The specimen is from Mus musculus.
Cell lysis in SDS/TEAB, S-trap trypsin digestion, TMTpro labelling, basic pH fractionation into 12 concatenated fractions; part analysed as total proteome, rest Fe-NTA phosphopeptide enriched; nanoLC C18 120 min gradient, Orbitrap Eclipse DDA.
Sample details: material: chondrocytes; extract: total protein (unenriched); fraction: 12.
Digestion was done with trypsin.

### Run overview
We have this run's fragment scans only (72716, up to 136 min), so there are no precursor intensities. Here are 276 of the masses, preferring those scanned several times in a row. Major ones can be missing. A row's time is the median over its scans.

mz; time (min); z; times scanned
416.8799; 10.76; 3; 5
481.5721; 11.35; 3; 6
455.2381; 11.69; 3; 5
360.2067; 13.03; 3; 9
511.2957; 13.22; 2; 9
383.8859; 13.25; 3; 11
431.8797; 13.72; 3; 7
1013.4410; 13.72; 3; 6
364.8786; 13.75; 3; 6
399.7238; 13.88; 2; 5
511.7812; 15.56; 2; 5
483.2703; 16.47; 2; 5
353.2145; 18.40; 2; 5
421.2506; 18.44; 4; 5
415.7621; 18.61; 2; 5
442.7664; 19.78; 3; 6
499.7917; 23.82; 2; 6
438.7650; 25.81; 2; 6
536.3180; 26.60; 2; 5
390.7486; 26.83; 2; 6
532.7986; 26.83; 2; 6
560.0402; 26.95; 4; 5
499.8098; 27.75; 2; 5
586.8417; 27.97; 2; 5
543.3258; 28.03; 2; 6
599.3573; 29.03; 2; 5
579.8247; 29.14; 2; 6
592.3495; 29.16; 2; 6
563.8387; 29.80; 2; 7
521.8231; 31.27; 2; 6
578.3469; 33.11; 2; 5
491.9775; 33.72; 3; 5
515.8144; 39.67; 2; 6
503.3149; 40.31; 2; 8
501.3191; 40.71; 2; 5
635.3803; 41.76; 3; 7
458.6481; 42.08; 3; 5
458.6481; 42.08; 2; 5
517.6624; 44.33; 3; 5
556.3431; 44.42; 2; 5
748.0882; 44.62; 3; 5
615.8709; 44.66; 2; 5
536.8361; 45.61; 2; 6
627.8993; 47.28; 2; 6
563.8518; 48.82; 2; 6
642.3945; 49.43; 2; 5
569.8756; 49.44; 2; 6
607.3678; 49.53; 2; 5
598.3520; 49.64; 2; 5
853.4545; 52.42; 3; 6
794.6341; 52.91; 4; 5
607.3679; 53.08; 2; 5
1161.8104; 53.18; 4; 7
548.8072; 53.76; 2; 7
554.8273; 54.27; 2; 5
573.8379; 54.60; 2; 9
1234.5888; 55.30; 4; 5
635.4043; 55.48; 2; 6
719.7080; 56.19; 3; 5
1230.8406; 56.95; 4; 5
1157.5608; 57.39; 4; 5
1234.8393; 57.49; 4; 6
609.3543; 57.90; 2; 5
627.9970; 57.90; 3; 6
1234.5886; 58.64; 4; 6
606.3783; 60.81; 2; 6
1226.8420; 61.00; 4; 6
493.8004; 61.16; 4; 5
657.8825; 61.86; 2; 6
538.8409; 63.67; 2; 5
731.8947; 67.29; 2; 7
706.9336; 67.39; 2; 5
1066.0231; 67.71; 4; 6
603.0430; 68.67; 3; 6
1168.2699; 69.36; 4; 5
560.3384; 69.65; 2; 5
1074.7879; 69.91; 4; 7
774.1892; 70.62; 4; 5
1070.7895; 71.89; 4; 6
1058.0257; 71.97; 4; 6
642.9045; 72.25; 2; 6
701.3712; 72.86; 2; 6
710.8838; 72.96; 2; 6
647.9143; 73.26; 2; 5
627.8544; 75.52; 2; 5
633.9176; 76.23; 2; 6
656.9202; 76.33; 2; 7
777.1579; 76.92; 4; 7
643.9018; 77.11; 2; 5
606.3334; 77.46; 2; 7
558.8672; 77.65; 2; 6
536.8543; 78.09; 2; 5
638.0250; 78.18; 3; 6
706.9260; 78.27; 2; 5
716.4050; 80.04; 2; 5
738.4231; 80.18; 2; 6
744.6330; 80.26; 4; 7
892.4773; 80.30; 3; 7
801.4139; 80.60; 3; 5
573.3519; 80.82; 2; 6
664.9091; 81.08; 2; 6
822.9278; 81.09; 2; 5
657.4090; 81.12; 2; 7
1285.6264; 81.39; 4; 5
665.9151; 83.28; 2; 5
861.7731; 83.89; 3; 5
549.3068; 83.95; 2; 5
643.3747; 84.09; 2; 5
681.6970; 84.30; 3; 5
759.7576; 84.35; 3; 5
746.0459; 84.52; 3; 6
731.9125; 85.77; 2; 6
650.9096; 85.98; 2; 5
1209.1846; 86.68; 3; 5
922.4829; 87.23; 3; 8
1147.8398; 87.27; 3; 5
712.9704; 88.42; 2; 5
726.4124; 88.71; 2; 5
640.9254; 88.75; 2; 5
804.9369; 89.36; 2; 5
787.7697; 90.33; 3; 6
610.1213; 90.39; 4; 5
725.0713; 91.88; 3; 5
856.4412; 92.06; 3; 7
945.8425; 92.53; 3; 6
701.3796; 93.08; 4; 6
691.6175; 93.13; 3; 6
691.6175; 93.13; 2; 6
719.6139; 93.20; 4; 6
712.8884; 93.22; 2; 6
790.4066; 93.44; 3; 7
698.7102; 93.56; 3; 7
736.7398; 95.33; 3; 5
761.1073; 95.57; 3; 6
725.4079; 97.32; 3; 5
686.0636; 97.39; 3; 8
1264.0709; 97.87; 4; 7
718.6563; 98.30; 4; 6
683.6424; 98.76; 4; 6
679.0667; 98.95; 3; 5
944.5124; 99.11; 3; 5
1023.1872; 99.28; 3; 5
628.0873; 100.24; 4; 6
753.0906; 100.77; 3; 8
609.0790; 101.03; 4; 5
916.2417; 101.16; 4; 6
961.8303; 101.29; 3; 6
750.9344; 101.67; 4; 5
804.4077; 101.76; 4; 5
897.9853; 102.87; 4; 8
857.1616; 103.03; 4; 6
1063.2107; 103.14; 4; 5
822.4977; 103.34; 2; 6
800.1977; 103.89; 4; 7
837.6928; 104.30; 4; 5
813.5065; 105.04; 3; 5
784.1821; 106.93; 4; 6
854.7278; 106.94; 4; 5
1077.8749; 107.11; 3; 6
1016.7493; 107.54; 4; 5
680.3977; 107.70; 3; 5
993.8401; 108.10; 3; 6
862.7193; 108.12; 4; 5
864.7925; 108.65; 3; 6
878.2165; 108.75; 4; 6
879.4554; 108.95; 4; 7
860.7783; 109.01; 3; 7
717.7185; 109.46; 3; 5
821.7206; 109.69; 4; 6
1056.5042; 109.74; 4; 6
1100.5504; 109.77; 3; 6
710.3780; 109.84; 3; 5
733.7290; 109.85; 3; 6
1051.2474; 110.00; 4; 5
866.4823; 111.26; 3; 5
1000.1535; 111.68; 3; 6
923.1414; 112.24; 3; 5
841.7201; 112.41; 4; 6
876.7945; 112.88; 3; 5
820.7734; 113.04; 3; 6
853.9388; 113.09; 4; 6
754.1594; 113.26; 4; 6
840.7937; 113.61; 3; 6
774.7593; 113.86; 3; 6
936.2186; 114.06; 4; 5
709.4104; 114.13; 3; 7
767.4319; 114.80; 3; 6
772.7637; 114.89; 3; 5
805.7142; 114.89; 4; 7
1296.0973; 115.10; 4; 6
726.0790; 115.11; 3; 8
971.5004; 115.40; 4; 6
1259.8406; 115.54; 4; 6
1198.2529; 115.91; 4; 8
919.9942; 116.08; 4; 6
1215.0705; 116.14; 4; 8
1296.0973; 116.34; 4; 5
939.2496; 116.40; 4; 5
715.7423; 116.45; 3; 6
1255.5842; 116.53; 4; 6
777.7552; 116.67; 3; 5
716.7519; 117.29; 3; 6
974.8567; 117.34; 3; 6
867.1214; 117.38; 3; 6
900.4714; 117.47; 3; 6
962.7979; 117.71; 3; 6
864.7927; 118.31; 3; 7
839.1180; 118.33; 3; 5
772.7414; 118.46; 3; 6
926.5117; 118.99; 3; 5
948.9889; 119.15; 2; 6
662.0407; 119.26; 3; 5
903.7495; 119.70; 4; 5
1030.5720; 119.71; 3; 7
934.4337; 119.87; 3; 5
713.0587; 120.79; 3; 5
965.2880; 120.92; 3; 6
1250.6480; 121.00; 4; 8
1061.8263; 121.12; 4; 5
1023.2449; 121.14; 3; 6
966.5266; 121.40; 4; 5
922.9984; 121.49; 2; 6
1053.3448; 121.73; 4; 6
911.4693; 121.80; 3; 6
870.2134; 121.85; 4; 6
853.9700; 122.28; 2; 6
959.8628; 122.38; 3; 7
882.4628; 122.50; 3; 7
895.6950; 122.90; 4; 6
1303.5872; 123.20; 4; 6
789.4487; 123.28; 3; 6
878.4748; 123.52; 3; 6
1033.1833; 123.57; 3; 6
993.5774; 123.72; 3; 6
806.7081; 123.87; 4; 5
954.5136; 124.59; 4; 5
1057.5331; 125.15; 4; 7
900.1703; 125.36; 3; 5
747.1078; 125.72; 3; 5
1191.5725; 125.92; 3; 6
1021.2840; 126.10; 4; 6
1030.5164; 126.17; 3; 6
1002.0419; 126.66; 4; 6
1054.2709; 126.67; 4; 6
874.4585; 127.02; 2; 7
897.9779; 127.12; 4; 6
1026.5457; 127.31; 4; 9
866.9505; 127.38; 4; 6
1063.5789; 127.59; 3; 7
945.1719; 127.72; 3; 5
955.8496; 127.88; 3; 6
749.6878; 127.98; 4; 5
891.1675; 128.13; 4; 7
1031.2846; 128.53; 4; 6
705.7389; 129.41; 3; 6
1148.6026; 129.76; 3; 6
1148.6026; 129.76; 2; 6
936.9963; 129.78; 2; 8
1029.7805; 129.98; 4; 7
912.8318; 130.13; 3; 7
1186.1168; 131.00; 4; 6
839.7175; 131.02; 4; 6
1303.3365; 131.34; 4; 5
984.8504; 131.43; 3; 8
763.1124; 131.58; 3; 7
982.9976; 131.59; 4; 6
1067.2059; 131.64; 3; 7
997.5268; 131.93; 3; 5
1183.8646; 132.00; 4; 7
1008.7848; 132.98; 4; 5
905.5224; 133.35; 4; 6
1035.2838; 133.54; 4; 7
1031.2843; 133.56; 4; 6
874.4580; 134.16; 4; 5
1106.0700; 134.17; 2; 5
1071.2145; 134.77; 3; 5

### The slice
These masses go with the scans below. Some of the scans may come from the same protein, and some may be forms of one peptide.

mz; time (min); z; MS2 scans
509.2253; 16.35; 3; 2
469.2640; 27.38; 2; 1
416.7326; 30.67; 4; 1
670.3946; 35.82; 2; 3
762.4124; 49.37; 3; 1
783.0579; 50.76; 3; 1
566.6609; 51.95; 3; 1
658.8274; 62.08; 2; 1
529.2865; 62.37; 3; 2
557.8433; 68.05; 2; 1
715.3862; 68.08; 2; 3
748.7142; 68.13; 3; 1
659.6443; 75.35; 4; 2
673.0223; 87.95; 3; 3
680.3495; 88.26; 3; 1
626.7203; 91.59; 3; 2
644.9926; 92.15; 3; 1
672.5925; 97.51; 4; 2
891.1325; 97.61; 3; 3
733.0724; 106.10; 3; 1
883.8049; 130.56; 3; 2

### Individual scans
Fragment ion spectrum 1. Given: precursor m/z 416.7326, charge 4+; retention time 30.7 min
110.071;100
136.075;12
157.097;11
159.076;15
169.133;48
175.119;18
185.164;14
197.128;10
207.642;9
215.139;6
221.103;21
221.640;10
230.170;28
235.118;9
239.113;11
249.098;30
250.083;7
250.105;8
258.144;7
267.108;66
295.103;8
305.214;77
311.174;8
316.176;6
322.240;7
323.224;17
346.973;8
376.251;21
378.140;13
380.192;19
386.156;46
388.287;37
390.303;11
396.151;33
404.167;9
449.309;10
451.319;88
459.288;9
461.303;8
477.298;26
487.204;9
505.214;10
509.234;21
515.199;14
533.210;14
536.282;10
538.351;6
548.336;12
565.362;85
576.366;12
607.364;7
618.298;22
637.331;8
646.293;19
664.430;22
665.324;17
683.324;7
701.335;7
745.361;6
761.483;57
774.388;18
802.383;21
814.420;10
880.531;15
Marked peaks: 451.319 y1, 565.362 y2, 664.430 y3, 761.483 y4, 159.076 b2, 258.144 b3, 637.331 b6, 548.336 y2-NH3, 378.140 internal EHE-H2O, 380.192 internal IEH, 386.156 internal HEH-H2O, 396.151 internal EHE, 404.167 internal HEH, 509.234 internal IEHE, 533.210 internal EHEH, 110.071 imm H, 305.214 tag ion
Suggested sequence: TGVIEHEHPVNK[TMTpro], 0.99
Protein: Disabled homolog 2 (Dab2, P98078)

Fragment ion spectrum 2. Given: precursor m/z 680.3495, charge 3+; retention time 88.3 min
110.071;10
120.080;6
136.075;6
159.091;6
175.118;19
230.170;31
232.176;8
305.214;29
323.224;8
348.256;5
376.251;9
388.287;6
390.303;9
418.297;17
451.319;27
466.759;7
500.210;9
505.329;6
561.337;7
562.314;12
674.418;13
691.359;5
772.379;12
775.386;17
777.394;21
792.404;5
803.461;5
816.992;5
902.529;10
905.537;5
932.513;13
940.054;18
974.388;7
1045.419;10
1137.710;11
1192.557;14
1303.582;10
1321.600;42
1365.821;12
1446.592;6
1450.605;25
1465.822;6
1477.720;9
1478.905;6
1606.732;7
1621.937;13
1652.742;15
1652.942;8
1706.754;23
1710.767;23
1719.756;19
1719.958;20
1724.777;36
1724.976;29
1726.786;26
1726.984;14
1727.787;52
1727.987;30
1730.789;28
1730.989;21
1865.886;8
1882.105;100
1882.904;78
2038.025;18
Marked peaks: no ion series assigned
Suggested sequence: no peptide assigned

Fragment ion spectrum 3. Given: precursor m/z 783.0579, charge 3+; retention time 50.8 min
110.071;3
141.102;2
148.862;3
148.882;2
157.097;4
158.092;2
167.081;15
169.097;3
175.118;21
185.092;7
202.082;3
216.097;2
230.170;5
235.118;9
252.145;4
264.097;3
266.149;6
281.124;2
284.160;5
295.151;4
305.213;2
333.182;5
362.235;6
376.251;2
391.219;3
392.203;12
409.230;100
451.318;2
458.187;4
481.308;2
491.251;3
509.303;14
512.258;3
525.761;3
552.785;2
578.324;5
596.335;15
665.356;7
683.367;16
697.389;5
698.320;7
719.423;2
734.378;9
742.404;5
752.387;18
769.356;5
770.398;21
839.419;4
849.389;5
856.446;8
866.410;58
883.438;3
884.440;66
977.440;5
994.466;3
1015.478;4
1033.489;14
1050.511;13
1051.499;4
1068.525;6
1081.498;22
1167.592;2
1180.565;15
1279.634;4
Marked peaks: 175.118 y1, 409.230 y3, 698.320 y6, 769.356 y7, 866.410 y8, 994.466 y9, 1081.498 y10, 1180.565 y11, 1279.634 y12, 362.235 b1, 509.303 b2, 596.335 b3, 683.367 b4, 770.398 b5, 884.440 b6, 1068.525 b8, 1167.592 b9, 158.092 y1-NH3, 295.151 y2-NH3, 391.219 y3-H2O, 392.203 y3-NH3, 849.389 y8-NH3, 977.440 y9-NH3, 578.324 b3-H2O, 665.356 b4-H2O, 752.387 b5-H2O, 1050.511 b8-H2O, 1051.499 b8-NH3, 481.308 a2, 742.404 a5, 856.446 a6, 141.102 internal PA-CO, 157.097 internal PS-CO, 167.081 internal PS-H2O, 169.097 internal PA, 185.092 internal PS, 202.082 internal SN, 216.097 internal SQ, 235.118 internal PH, 266.149 internal PSV-H2O, 284.160 internal PSV, 458.187 internal PASSD, 110.071 imm H, 305.213 tag ion
Suggested sequence: [TMTpro]-GFSSSNPSVVSQPASSDPHR, 0.99
Protein: Disabled homolog 2 (Dab2, P98078)

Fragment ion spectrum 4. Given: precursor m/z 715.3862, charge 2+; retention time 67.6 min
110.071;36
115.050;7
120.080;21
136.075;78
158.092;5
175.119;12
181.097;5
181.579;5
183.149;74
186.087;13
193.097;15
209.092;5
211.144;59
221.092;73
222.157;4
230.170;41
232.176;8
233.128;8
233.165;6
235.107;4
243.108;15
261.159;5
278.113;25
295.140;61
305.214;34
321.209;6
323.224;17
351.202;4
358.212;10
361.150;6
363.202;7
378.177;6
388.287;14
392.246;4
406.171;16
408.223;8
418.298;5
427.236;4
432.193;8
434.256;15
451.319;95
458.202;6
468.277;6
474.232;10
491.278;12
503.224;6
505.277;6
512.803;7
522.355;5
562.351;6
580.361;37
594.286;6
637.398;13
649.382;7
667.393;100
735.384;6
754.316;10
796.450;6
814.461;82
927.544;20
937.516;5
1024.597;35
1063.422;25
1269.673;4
Marked peaks: 451.319 y1, 580.361 y2, 667.393 y3, 814.461 y4, 927.544 y5, 1024.597 y6, 512.803 y6^2, 221.092 b2, 278.113 b3, 406.171 b4, 503.224 b5, 562.351 y2-H2O, 649.382 y3-H2O, 796.450 y4-H2O, 193.097 a2, 378.177 a4, 115.050 internal GG, 158.092 internal GQ-CO, 183.149 internal PL-CO, 186.087 internal GQ, 211.144 internal PL, 233.165 internal LF-CO, 235.107 internal FS, 243.108 internal GGQ, 261.159 internal LF, 358.212 internal PLF, 120.080 imm F, 136.075 imm Y, 305.214 tag ion
Suggested sequence: YGGQPLFSEK[TMTpro], 0.99
Protein: Heterogeneous nuclear ribonucleoprotein U-like protein 2 (Hnrnpul2, Q00PI9)

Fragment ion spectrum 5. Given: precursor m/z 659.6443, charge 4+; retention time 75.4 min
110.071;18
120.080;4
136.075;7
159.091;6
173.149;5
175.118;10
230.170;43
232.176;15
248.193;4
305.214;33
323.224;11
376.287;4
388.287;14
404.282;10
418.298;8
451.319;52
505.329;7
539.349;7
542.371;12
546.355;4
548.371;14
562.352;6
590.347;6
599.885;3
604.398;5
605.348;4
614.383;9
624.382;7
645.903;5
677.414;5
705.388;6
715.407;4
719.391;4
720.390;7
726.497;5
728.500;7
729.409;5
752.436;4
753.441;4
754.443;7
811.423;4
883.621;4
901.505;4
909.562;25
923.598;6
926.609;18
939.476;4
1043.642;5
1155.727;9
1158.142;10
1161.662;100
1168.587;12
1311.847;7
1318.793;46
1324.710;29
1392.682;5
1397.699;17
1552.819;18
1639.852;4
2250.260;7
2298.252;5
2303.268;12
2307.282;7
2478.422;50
Marked peaks: 451.319 y1, 883.621 y2, 542.371 y4^2, 599.885 y5^2, 1311.847 y6, 909.562 b3, 605.348 b5^2, 1324.710 b6, 1552.819 b8, 1639.852 b9, 811.423 b9-H2O^2, 159.091 imm W, 305.214 tag ion
Suggested sequence: [TMTpro]-K[TMTpro]GDWNDIDSIK[TMTpro]K[TMTpro], 0.99
Protein: Polypeptide N-acetylgalactosaminyltransferase 2 (Galnt2, Q6PB93)

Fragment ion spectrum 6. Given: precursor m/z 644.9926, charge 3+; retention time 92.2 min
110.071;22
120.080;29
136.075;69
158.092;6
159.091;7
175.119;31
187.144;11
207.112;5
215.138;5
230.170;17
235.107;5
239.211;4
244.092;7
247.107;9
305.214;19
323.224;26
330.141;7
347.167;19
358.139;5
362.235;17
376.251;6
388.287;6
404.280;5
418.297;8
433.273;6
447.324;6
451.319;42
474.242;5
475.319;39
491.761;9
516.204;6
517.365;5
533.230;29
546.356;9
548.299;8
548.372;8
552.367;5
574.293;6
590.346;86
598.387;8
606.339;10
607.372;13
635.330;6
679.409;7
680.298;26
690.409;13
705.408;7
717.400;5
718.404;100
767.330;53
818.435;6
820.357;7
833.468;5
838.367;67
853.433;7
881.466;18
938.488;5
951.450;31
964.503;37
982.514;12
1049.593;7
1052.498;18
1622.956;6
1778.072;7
Marked peaks: 175.119 y1, 347.167 y3, 533.230 y5, 680.298 y6, 767.330 y7, 838.367 y8, 951.450 y9, 1052.498 y10, 362.235 b1, 475.319 b2, 590.346 b3, 718.404 b4, 881.466 b5, 982.514 b6, 158.092 y1-NH3, 330.141 y3-NH3, 516.204 y5-NH3, 820.357 y8-H2O, 964.503 b6-H2O, 447.324 a2, 690.409 a4, 187.144 internal TL-CO, 207.112 internal SF-CO, 215.138 internal TL, 235.107 internal SF, 244.092 internal DQ, 120.080 imm F, 136.075 imm Y, 305.214 tag ion
Suggested sequence: [TMTpro]-GLDQYTLASFGEGDR, 0.99
Protein: Protein furry homolog (Fry, E9Q8I9)

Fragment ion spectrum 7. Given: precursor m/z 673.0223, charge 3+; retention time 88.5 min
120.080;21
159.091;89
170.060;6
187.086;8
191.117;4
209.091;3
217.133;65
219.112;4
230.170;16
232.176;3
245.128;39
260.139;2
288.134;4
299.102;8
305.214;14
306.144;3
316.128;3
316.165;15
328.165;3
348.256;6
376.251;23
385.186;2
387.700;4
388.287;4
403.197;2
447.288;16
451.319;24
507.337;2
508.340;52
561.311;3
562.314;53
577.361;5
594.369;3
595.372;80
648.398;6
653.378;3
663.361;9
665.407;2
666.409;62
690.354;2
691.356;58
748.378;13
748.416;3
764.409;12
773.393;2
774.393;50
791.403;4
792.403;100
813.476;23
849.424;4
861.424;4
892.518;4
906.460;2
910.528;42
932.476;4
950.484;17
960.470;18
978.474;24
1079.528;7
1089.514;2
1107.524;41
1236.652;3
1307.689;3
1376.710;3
Marked peaks: 451.319 y1, 508.340 y2, 595.372 y3, 666.409 y4, 813.476 y5, 910.528 y6, 376.251 b1, 447.288 b2, 562.314 b3, 691.356 b4, 792.403 b5, 978.474 b6, 1107.524 b7, 577.361 y3-H2O, 648.398 y4-H2O, 892.518 y6-H2O, 774.393 b5-H2O, 960.470 b6-H2O, 1089.514 b7-H2O, 348.256 a1, 663.361 a4, 764.409 a5, 950.484 a6, 1079.528 a7, 191.117 internal FA-CO, 217.133 internal PF-CO, 219.112 internal FA, 245.128 internal PF, 260.139 internal TW-CO, 288.134 internal TW, 306.144 internal FAS, 316.128 internal WE, 316.165 internal PFA, 403.197 internal PFAS, 120.080 imm F, 159.091 imm W, 305.214 tag ion
Suggested sequence: [TMTpro]-AADETWEPFASGK[TMTpro], 0.99
Protein: Transthyretin (TTR, O46375, Bos taurus), a common contaminant

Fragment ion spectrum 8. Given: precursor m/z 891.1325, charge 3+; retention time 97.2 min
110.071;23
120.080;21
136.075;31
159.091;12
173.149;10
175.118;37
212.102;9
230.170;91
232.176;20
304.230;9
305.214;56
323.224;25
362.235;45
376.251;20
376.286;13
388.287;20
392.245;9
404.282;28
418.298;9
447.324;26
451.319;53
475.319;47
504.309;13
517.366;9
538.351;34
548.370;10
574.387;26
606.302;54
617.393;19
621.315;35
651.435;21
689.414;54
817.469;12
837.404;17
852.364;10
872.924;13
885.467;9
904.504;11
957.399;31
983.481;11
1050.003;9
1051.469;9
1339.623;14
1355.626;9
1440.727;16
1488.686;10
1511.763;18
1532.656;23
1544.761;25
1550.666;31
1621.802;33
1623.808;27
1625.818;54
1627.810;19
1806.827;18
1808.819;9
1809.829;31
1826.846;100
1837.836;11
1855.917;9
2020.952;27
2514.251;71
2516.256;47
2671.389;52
Marked peaks: 451.319 y1, 538.351 y2, 651.435 y3, 1440.727 y9, 1511.763 y10, 362.235 b1, 475.319 b2, 574.387 b3, 689.414 b4, 817.469 b5, 904.504 b6, 2020.952 b15, 1621.802 y11-H2O, 983.481 y14-NH3^2, 447.324 a2, 2671.389 precursor, 120.080 imm F, 136.075 imm Y, 305.214 tag ion
Suggested sequence: [TMTpro]-GIVDQSQQAYQEAFEISK[TMTpro] plus a sodium ion in place of a proton (+21.982 Da), site not determined, 0.90
Protein: 14-3-3 protein zeta/delta (Ywhaz, P63101)

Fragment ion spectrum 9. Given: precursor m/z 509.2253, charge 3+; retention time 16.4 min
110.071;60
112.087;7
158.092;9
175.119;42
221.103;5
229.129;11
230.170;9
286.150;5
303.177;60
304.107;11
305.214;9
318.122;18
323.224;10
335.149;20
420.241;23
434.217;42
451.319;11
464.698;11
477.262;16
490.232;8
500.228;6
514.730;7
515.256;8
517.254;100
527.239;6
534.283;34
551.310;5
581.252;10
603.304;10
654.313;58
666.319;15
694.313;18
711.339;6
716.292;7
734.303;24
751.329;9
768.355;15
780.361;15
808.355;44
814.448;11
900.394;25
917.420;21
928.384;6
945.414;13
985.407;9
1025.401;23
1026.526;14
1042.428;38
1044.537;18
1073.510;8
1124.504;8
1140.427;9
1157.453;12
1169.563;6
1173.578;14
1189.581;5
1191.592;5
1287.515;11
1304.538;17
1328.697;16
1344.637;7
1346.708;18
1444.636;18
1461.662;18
Marked peaks: 175.119 y1, 335.149 y2, 434.217 y3, 581.252 y4, 420.241 b1, 477.262 b2, 534.283 b3, 694.313 b4, 808.355 b5, 945.414 b6, 158.092 y1-NH3, 318.122 y2-NH3, 517.254 y4-CH4SO, 654.313 y5-CH4SO, 768.355 y6-CH4SO, 985.407 y8-CH4SO, 1042.428 y9-CH4SO, 928.384 b6-NH3, 464.698 b6-NH3^2, 666.319 a4, 780.361 a5, 917.420 a6, 110.071 imm H, 112.087 imm R-NH3, 305.214 tag ion
Suggested sequence: [TMTpro]-DGGC[Carbamidomethyl]NHM[Oxidation]VC[Carbamidomethyl]R, 0.99
Protein: E3 ubiquitin-protein ligase ARIH1 (Arih1, Q9Z1K5)

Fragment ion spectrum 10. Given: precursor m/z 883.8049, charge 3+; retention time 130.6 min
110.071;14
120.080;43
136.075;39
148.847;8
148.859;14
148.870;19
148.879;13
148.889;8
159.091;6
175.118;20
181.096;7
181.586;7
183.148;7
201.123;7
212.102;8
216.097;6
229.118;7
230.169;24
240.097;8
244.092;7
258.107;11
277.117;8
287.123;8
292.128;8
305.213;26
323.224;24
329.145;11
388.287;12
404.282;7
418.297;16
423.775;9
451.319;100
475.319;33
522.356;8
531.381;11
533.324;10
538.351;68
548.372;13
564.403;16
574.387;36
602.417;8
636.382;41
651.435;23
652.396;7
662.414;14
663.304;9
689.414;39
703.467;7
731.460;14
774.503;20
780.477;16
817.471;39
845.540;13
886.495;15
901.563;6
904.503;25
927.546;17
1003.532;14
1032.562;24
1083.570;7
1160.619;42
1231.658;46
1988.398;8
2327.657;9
Relative to scan 8, the neutral mass is about 21.98 Da lighter. The peaks in common include scan 8's b2, b3, b4, b5, b6, y1, y2 and y3.
Marked peaks: 451.319 y1, 538.351 y2, 651.435 y3, 780.477 y4, 927.546 y5, 475.319 b2, 574.387 b3, 689.414 b4, 817.471 b5, 904.503 b6, 1032.562 b7, 1160.619 b8, 1231.658 b9, 886.495 b6-H2O, 201.123 internal IS, 216.097 internal QS, 240.097 internal QE-H2O, 244.092 internal DQ, 258.107 internal QE, 277.117 internal FE, 292.128 internal YQ, 329.145 internal QEA, 120.080 imm F, 136.075 imm Y, 305.213 tag ion
Suggested sequence: [TMTpro]-GIVDQSQQAYQEAFEISK[TMTpro], 0.99
Protein: 14-3-3 protein zeta/delta (Ywhaz, P63101)

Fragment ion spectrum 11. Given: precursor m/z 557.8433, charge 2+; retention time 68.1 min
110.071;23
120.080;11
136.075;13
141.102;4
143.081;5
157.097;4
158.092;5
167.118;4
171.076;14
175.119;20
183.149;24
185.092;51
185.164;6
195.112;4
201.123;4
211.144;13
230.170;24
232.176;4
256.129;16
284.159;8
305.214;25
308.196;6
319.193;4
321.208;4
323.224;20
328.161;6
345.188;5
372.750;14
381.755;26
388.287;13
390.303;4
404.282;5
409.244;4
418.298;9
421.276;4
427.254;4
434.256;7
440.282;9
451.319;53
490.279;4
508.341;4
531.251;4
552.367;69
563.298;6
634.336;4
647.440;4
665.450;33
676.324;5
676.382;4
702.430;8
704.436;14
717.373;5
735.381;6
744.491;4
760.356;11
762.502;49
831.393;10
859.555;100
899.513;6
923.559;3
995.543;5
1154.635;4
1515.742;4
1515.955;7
Marked peaks: 451.319 y1, 552.367 y2, 665.450 y3, 762.502 y4, 381.755 y4^2, 859.555 y5, 185.092 b2, 256.129 b3, 647.440 y3-H2O, 744.491 y4-H2O, 372.750 y4-H2O^2, 421.276 y5-H2O^2, 157.097 a2, 143.081 internal AA, 167.118 internal PP-CO, 183.149 internal PL-CO, 195.112 internal PP, 211.144 internal PL, 308.196 internal PPL, 409.244 internal PPLT, 305.214 tag ion
Suggested sequence: [Acetyl]-AAAPPLTK[TMTpro], 0.99
Protein: BUD13 homolog (Bud13, Q8R149)

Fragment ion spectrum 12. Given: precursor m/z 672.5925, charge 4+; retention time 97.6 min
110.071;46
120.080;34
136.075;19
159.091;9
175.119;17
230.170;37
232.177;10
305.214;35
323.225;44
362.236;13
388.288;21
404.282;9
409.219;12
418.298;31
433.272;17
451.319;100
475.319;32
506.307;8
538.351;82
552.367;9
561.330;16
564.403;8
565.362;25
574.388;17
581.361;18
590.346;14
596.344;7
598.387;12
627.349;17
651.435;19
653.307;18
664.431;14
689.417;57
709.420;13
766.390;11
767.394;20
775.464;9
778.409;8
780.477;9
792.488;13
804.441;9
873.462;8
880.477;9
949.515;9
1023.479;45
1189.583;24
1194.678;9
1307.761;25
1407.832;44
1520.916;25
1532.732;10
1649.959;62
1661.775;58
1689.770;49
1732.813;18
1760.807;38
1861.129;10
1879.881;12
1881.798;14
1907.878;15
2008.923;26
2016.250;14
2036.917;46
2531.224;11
Relative to scan 10, this peptide measures about 37.95 Da heavier. Recurring here: scan 10's b2, b3, b4, y1, y2, y3 and y4.
Marked peaks: 451.319 y1, 538.351 y2, 651.435 y3, 780.477 y4, 362.236 b1, 475.319 b2, 574.388 b3, 689.417 b4, 1689.770 b12, 1760.807 b13, 1907.878 b14, 2036.917 b15, 1661.775 a12, 1732.813 a13, 1879.881 a14, 2008.923 a15, 120.080 imm F, 136.075 imm Y, 305.214 tag ion
Suggested sequence: [TMTpro]-GIVDQSQQAYQEAFEISK[TMTpro] and a calcium ion in place of two protons (+37.947 Da), position not fixed by the fragments, 0.90
Protein: 14-3-3 protein zeta/delta (Ywhaz, P63101)

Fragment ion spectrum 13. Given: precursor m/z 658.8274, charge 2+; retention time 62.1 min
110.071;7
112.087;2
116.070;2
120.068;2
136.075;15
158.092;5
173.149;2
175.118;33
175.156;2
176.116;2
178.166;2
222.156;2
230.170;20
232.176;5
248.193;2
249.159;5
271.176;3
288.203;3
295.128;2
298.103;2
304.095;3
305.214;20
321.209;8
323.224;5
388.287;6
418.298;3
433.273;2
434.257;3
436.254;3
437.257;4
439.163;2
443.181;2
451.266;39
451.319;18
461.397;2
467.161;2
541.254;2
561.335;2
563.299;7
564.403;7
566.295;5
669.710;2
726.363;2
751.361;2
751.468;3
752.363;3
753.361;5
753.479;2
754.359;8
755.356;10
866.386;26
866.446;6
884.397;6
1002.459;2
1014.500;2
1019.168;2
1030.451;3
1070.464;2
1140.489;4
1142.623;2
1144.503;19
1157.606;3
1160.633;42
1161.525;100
Marked peaks: 175.118 y1, 288.203 y2, 451.266 y3, 566.295 y4, 754.359 y6, 434.257 b1, 563.299 b2, 751.361 b4, 866.386 b5, 158.092 y1-NH3, 271.176 y2-NH3, 304.095 internal MGD, 467.161 internal MGDY, 112.087 imm R-NH3, 136.075 imm Y, 305.214 tag ion
Suggested sequence: [TMTpro]-EEMGDYIR, 0.99
Protein: Coiled-coil domain-containing protein 93 (Ccdc93, Q7TQK5)

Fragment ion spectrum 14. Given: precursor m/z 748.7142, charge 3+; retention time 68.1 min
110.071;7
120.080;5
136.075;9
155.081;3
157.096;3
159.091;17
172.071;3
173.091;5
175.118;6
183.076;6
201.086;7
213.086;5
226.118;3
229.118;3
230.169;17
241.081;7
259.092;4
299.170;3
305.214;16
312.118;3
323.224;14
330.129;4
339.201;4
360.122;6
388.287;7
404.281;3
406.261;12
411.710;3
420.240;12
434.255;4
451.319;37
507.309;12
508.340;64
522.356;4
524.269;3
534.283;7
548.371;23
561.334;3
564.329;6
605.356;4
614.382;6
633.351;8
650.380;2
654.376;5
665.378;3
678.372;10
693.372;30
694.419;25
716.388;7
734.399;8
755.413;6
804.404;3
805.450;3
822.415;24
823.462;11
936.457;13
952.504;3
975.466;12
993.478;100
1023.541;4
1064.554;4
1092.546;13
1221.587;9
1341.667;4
Marked peaks: 451.319 y1, 508.340 y2, 694.419 y3, 823.462 y4, 952.504 y5, 1023.541 y6, 406.261 b1, 507.309 b2, 564.329 b3, 693.372 b4, 822.415 b5, 936.457 b6, 993.478 b7, 1092.546 b8, 1221.587 b9, 339.201 y3-NH3^2, 805.450 y4-H2O, 804.404 b5-H2O, 975.466 b7-H2O, 665.378 a4, 1064.554 a8, 157.096 internal GV, 172.071 internal NG, 173.091 internal EA-CO, 183.076 internal EA-H2O, 201.086 internal EA, 229.118 internal VE, 241.081 internal EE-H2O, 259.092 internal EE, 312.118 internal EAE-H2O, 330.129 internal EAE, 159.091 imm W, 305.214 tag ion
Suggested sequence: [TMTpro]-TTGEENGVEAEEWGK[TMTpro], 0.99
Protein: Dynamin-1-like protein (Dnm1l, Q8K1M6)

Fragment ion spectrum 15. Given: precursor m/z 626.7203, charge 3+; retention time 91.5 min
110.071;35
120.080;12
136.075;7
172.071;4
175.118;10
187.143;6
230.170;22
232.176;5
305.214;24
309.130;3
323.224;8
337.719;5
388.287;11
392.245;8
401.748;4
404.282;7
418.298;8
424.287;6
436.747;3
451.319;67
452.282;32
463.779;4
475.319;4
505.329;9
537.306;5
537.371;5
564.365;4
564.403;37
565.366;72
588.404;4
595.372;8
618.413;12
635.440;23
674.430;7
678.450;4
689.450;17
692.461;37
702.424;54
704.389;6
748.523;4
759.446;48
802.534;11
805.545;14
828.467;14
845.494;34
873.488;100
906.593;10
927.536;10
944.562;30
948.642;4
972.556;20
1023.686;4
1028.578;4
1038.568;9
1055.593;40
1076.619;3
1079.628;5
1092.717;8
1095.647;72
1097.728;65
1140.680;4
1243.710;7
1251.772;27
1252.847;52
Marked peaks: 451.319 y1, 564.403 y2, 635.440 y3, 692.461 y4, 805.545 y5, 906.593 y6, 452.282 b1, 565.366 b2, 702.424 b3, 759.446 b4, 873.488 b5, 972.556 b6, 537.306 b7^2, 1243.710 b9, 618.413 y3-NH3, 1055.593 b7-H2O, 424.287 a1, 537.371 a2, 674.430 a3, 845.494 a5, 944.562 a6, 172.071 internal GN, 309.130 internal HGN, 110.071 imm H, 120.080 imm F, 305.214 tag ion
Suggested sequence: [TMTpro]-FLHGNVTLGALK[TMTpro], 0.99
Protein: Ubiquitin-like protein 3 (Ubl3, Q9Z2M6)

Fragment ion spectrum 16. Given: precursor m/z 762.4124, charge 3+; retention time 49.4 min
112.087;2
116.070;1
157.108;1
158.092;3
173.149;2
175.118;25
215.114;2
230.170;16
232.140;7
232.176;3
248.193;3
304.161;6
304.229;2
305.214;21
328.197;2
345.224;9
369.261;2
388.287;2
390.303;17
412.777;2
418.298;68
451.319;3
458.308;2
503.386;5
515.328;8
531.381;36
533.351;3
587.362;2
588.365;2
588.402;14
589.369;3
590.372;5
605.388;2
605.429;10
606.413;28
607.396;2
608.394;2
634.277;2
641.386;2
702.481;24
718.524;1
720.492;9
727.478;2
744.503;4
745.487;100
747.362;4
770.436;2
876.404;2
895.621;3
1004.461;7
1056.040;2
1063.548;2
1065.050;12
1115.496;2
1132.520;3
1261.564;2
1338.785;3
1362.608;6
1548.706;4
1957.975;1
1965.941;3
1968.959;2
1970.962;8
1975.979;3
Marked peaks: 175.118 y1, 304.161 y2, 634.277 y5, 747.362 y6, 876.404 y7, 1004.461 y9, 1132.520 y10, 1261.564 y11, 1362.608 y12, 1548.706 y14, 369.261 b1^2, 412.777 b2^2, 641.386 b6^2, 1338.785 b7, 157.108 y1-H2O, 158.092 y1-NH3, 1115.496 y10-NH3, 895.621 a3, 112.087 imm R-NH3, 305.214 tag ion
Suggested sequence: [TMTpro]-K[TMTpro]SVTEQGAELSNEER, 0.90
Protein: 14-3-3 protein zeta/delta (Ywhaz, P63101)

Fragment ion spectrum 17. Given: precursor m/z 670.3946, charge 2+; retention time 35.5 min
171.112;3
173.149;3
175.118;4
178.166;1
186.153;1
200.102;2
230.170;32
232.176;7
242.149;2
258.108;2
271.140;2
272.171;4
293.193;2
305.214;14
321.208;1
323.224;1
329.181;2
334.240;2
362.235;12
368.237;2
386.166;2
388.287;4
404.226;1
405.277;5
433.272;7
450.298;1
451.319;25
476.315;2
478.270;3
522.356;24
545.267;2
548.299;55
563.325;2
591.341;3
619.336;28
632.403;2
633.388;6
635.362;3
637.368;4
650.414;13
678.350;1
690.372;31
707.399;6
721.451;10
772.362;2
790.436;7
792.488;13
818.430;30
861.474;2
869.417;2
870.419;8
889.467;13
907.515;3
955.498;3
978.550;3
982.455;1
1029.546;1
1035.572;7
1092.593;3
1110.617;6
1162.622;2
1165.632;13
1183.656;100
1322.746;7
Marked peaks: 451.319 y1, 522.356 y2, 650.414 y3, 721.451 y4, 792.488 y5, 907.515 y6, 978.550 y7, 362.235 b1, 433.272 b2, 548.299 b3, 619.336 b4, 690.372 b5, 818.430 b6, 889.467 b7, 632.403 y3-H2O, 633.388 y3-NH3, 334.240 a1, 405.277 a2, 591.341 a4, 790.436 a6, 861.474 a7, 200.102 internal AQ, 258.108 internal ADA, 271.140 internal AAQ, 386.166 internal DAAQ, 305.214 tag ion
Suggested sequence: [TMTpro]-GADAAQAK[TMTpro], 0.99
Protein: Polypeptide N-acetylgalactosaminyltransferase 2 (Galnt2, Q6PB93)

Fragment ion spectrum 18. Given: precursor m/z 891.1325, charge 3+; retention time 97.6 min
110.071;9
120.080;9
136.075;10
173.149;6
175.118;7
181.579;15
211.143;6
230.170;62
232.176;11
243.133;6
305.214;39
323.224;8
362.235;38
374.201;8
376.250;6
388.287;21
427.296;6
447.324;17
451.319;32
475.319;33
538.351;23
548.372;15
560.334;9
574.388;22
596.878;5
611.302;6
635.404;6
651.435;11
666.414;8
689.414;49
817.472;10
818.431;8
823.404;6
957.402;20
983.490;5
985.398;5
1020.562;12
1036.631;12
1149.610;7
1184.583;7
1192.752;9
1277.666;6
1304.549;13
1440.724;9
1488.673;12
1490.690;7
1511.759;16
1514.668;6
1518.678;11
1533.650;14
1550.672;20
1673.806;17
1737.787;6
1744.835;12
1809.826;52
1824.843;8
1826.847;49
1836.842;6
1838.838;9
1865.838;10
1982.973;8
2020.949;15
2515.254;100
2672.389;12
The same precursor as scan 8 and at about the same time. A modification may sit on another residue here, which would move the fragments between the two sites. Shared peaks include that scan's b4, b5, b15, y1, y2, y3, y9 and y10.
Marked peaks: 451.319 y1, 538.351 y2, 651.435 y3, 1020.562 y6, 1149.610 y7, 1277.666 y8, 1440.724 y9, 1511.759 y10, 1982.973 y14, 362.235 b1, 475.319 b2, 574.388 b3, 689.414 b4, 817.472 b5, 2020.949 b15, 447.324 a2, 120.080 imm F, 136.075 imm Y, 305.214 tag ion
Suggested sequence: [TMTpro]-GIVDQSQQAYQEAFEISK[TMTpro] + a sodium ion in place of a proton (+21.982 Da) (site open), 0.90
Protein: 14-3-3 protein zeta/delta (Ywhaz, P63101)

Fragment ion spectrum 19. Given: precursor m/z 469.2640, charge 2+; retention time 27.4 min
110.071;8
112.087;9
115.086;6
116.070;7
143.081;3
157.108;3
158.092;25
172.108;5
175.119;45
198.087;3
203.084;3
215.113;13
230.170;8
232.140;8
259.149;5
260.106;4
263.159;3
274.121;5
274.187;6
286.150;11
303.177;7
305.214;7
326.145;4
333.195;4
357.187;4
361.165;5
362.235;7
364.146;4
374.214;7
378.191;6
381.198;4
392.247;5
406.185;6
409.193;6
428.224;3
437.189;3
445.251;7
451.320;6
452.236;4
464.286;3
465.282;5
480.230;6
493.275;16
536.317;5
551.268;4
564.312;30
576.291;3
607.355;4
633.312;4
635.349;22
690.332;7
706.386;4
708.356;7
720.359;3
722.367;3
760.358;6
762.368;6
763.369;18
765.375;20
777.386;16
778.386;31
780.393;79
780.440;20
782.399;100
Marked peaks: 175.119 y1, 232.140 y2, 303.177 y3, 374.214 y4, 445.251 y5, 576.291 y6, 362.235 b1, 493.275 b2, 564.312 b3, 635.349 b4, 706.386 b5, 157.108 y1-H2O, 158.092 y1-NH3, 215.113 y2-NH3, 286.150 y3-NH3, 357.187 y4-NH3, 428.224 y5-NH3, 465.282 a2, 536.317 a3, 607.355 a4, 274.121 internal MAA, 112.087 imm R-NH3, 305.214 tag ion
Suggested sequence: [TMTpro]-GMAAAGR, 0.99
Protein: Disabled homolog 2 (Dab2, P98078)

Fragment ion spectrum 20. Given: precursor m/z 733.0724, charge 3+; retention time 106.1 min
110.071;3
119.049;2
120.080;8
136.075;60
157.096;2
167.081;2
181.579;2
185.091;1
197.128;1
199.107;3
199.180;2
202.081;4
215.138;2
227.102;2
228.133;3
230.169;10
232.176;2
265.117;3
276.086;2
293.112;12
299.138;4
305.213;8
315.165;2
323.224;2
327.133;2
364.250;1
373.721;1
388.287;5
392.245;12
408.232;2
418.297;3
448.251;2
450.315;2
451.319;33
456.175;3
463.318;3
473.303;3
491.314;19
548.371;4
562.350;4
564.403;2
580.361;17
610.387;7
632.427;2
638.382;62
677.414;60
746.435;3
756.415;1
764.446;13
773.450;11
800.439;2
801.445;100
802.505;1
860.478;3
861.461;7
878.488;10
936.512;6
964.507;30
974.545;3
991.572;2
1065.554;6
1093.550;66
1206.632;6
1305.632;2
Marked peaks: 451.319 y1, 580.361 y2, 677.414 y3, 764.446 y4, 878.488 y5, 991.572 y6, 392.245 b1, 491.314 b2, 638.382 b3, 801.445 b4, 964.507 b5, 1093.550 b6, 1206.632 b7, 562.350 y2-H2O, 746.435 y4-H2O, 373.721 y4-H2O^2, 860.478 y5-H2O, 861.461 y5-NH3, 974.545 y6-NH3, 473.303 b2-H2O, 364.250 a1, 463.318 a2, 610.387 a3, 773.450 a4, 936.512 a5, 1065.554 a6, 157.096 internal SP-CO, 167.081 internal SP-H2O, 185.091 internal SP, 199.107 internal PE-CO, 202.081 internal NS, 227.102 internal PE, 228.133 internal LN, 265.117 internal YE-CO, 293.112 internal YE, 299.138 internal YY-CO, 315.165 internal LNS, 327.133 internal YY, 456.175 internal YYE, 120.080 imm F, 136.075 imm Y, 305.213 tag ion
Suggested sequence: [TMTpro]-SVFYYEILNSPEK[TMTpro], 0.99
Protein: 14-3-3 protein zeta/delta (Ywhaz, P63101) (or a close relative)

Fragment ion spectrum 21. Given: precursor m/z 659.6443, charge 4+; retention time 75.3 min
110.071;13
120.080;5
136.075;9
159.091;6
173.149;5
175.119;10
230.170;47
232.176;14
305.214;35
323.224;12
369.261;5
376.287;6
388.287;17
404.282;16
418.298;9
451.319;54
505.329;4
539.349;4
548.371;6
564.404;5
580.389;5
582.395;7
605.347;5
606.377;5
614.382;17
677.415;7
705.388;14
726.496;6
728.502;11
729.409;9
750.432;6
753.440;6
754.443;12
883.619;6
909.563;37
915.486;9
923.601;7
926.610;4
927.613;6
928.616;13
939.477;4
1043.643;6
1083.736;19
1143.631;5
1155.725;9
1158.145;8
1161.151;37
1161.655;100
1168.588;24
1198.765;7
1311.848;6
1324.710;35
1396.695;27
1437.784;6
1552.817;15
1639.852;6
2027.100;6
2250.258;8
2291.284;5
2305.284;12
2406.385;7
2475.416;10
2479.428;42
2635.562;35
Same precursor as scan 5 and at about the same time. Recurring here: scan 5's b3, b5^2, b6, b8, b9, y1, y2 and y6.
Marked peaks: 451.319 y1, 883.619 y2, 1083.736 y4, 1198.765 y5, 1311.848 y6, 369.261 b1^2, 909.563 b3, 605.347 b5^2, 1324.710 b6, 1437.784 b7, 1552.817 b8, 1639.852 b9, 2635.562 precursor, 159.091 imm W, 305.214 tag ion
Suggested sequence: [TMTpro]-K[TMTpro]GDWNDIDSIK[TMTpro]K[TMTpro], 0.99
Protein: Polypeptide N-acetylgalactosaminyltransferase 2 (Galnt2, Q6PB93)

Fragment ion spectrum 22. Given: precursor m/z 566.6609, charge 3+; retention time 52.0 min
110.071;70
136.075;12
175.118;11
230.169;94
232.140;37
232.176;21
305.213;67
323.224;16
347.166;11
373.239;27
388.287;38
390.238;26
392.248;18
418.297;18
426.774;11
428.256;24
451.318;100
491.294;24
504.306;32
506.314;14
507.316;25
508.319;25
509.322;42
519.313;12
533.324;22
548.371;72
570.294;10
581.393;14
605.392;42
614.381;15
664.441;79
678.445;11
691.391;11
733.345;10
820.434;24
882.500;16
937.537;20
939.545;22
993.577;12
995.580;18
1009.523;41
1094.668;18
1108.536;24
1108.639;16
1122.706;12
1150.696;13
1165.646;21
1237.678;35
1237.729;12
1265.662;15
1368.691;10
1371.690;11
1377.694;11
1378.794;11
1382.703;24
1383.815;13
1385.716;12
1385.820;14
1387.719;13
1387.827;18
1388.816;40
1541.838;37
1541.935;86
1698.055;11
Marked peaks: 451.318 y1, 664.441 y3, 390.238 y4^2, 1165.646 y8, 418.297 b1, 533.324 b2, 691.391 b4, 820.434 b5, 305.213 tag ion
Suggested sequence: [TMTpro]-LDGTEVN[Deamidated]GRK[TMTpro], 0.99
Protein: Serine/arginine-rich splicing factor 4 (Srsf4, Q8VE97)

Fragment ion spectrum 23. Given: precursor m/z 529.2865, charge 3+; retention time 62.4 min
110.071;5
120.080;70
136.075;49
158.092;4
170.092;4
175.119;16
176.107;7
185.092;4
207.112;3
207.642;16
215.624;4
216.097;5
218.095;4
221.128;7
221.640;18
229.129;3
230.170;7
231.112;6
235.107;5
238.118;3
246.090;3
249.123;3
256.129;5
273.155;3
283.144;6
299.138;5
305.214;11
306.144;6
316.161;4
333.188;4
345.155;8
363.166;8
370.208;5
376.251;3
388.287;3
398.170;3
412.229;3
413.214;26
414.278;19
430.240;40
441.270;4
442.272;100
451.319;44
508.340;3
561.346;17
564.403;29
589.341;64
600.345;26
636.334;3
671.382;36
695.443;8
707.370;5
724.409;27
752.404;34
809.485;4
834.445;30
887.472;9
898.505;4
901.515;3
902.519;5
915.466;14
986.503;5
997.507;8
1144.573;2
Marked peaks: 175.119 y1, 333.188 y3, 430.240 y4, 215.624 y4^2, 600.345 y6, 671.382 y7, 834.445 y8, 997.507 y9, 1144.573 y10, 442.272 b1, 221.640 b1^2, 589.341 b2, 752.404 b3, 915.466 b4, 986.503 b5, 158.092 y1-NH3, 229.129 y2-NH3, 316.161 y3-NH3, 412.229 y4-H2O, 413.214 y4-NH3, 207.112 y4-NH3^2, 414.278 a1, 561.346 a2, 724.409 a3, 887.472 a4, 185.092 internal PS, 235.107 internal YA, 238.118 internal PSA-H2O, 256.129 internal PSA, 306.144 internal YAA, 398.170 internal YYA, 110.071 imm H, 120.080 imm F, 136.075 imm Y, 305.214 tag ion
Suggested sequence: [TMTpro]-HFYYAAVPSAR, 0.99
Protein: Polypeptide N-acetylgalactosaminyltransferase 2 (Galnt2, Q6PB93)

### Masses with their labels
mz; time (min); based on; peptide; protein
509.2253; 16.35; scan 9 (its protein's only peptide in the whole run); [TMTpro]-DGGC[Carbamidomethyl]NHM[Oxidation]VC[Carbamidomethyl]R; Arih1 (rests on one peptide)
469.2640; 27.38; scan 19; [TMTpro]-GMAAAGR; Dab2
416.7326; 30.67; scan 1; TGVIEHEHPVNK[TMTpro]; Dab2
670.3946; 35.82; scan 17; [TMTpro]-GADAAQAK[TMTpro]; Galnt2
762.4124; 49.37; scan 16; [TMTpro]-K[TMTpro]SVTEQGAELSNEER; Ywhaz
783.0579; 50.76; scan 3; [TMTpro]-GFSSSNPSVVSQPASSDPHR; Dab2
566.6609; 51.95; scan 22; [TMTpro]-LDGTEVN[Deamidated]GRK[TMTpro]; Srsf4
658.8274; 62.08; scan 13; [TMTpro]-EEMGDYIR; Ccdc93
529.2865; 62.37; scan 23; [TMTpro]-HFYYAAVPSAR; Galnt2
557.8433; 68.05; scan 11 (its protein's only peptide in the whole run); [Acetyl]-AAAPPLTK[TMTpro]; Bud13 (rests on one peptide)
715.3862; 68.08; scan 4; YGGQPLFSEK[TMTpro]; Hnrnpul2
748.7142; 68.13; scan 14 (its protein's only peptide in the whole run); [TMTpro]-TTGEENGVEAEEWGK[TMTpro]; Dnm1l (rests on one peptide)
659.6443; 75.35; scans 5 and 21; [TMTpro]-K[TMTpro]GDWNDIDSIK[TMTpro]K[TMTpro]; Galnt2
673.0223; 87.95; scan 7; [TMTpro]-AADETWEPFASGK[TMTpro]; TTR of Bos taurus, a contaminant
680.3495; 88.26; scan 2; not assigned; -
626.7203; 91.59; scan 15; [TMTpro]-FLHGNVTLGALK[TMTpro]; Ubl3
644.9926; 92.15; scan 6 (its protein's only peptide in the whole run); [TMTpro]-GLDQYTLASFGEGDR; Fry (rests on one peptide)
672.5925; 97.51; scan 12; [TMTpro]-GIVDQSQQAYQEAFEISK[TMTpro], carrying a calcium ion in place of two protons (+37.947 Da) at an undetermined site; Ywhaz
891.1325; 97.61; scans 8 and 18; [TMTpro]-GIVDQSQQAYQEAFEISK[TMTpro] with a sodium ion in place of a proton (+21.982 Da) (unlocalised); Ywhaz
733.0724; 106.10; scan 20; [TMTpro]-SVFYYEILNSPEK[TMTpro]; Ywhaz (or a close relative)
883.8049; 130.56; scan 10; [TMTpro]-GIVDQSQQAYQEAFEISK[TMTpro]; Ywhaz

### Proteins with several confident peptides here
- Scans 1, 3 and 19: 3 peptides of Disabled homolog 2 (Dab2, P98078). These scans cover residues 78-84, 109-120 and 739-758 of its 766 residues.
- Scans 5, 17, 21 and 23: 3 peptides of Polypeptide N-acetylgalactosaminyltransferase 2 (Galnt2, Q6PB93). These scans cover residues 41-52, 210-217 and 393-403 of its 570 residues.
- Scans 8, 10, 12, 16, 18 and 20: 3 peptides of 14-3-3 protein zeta/delta (Ywhaz, P63101). These scans cover residues 27-41, 140-157 and 175-187 of its 245 residues. 1 of the peptides could also come from a close relative.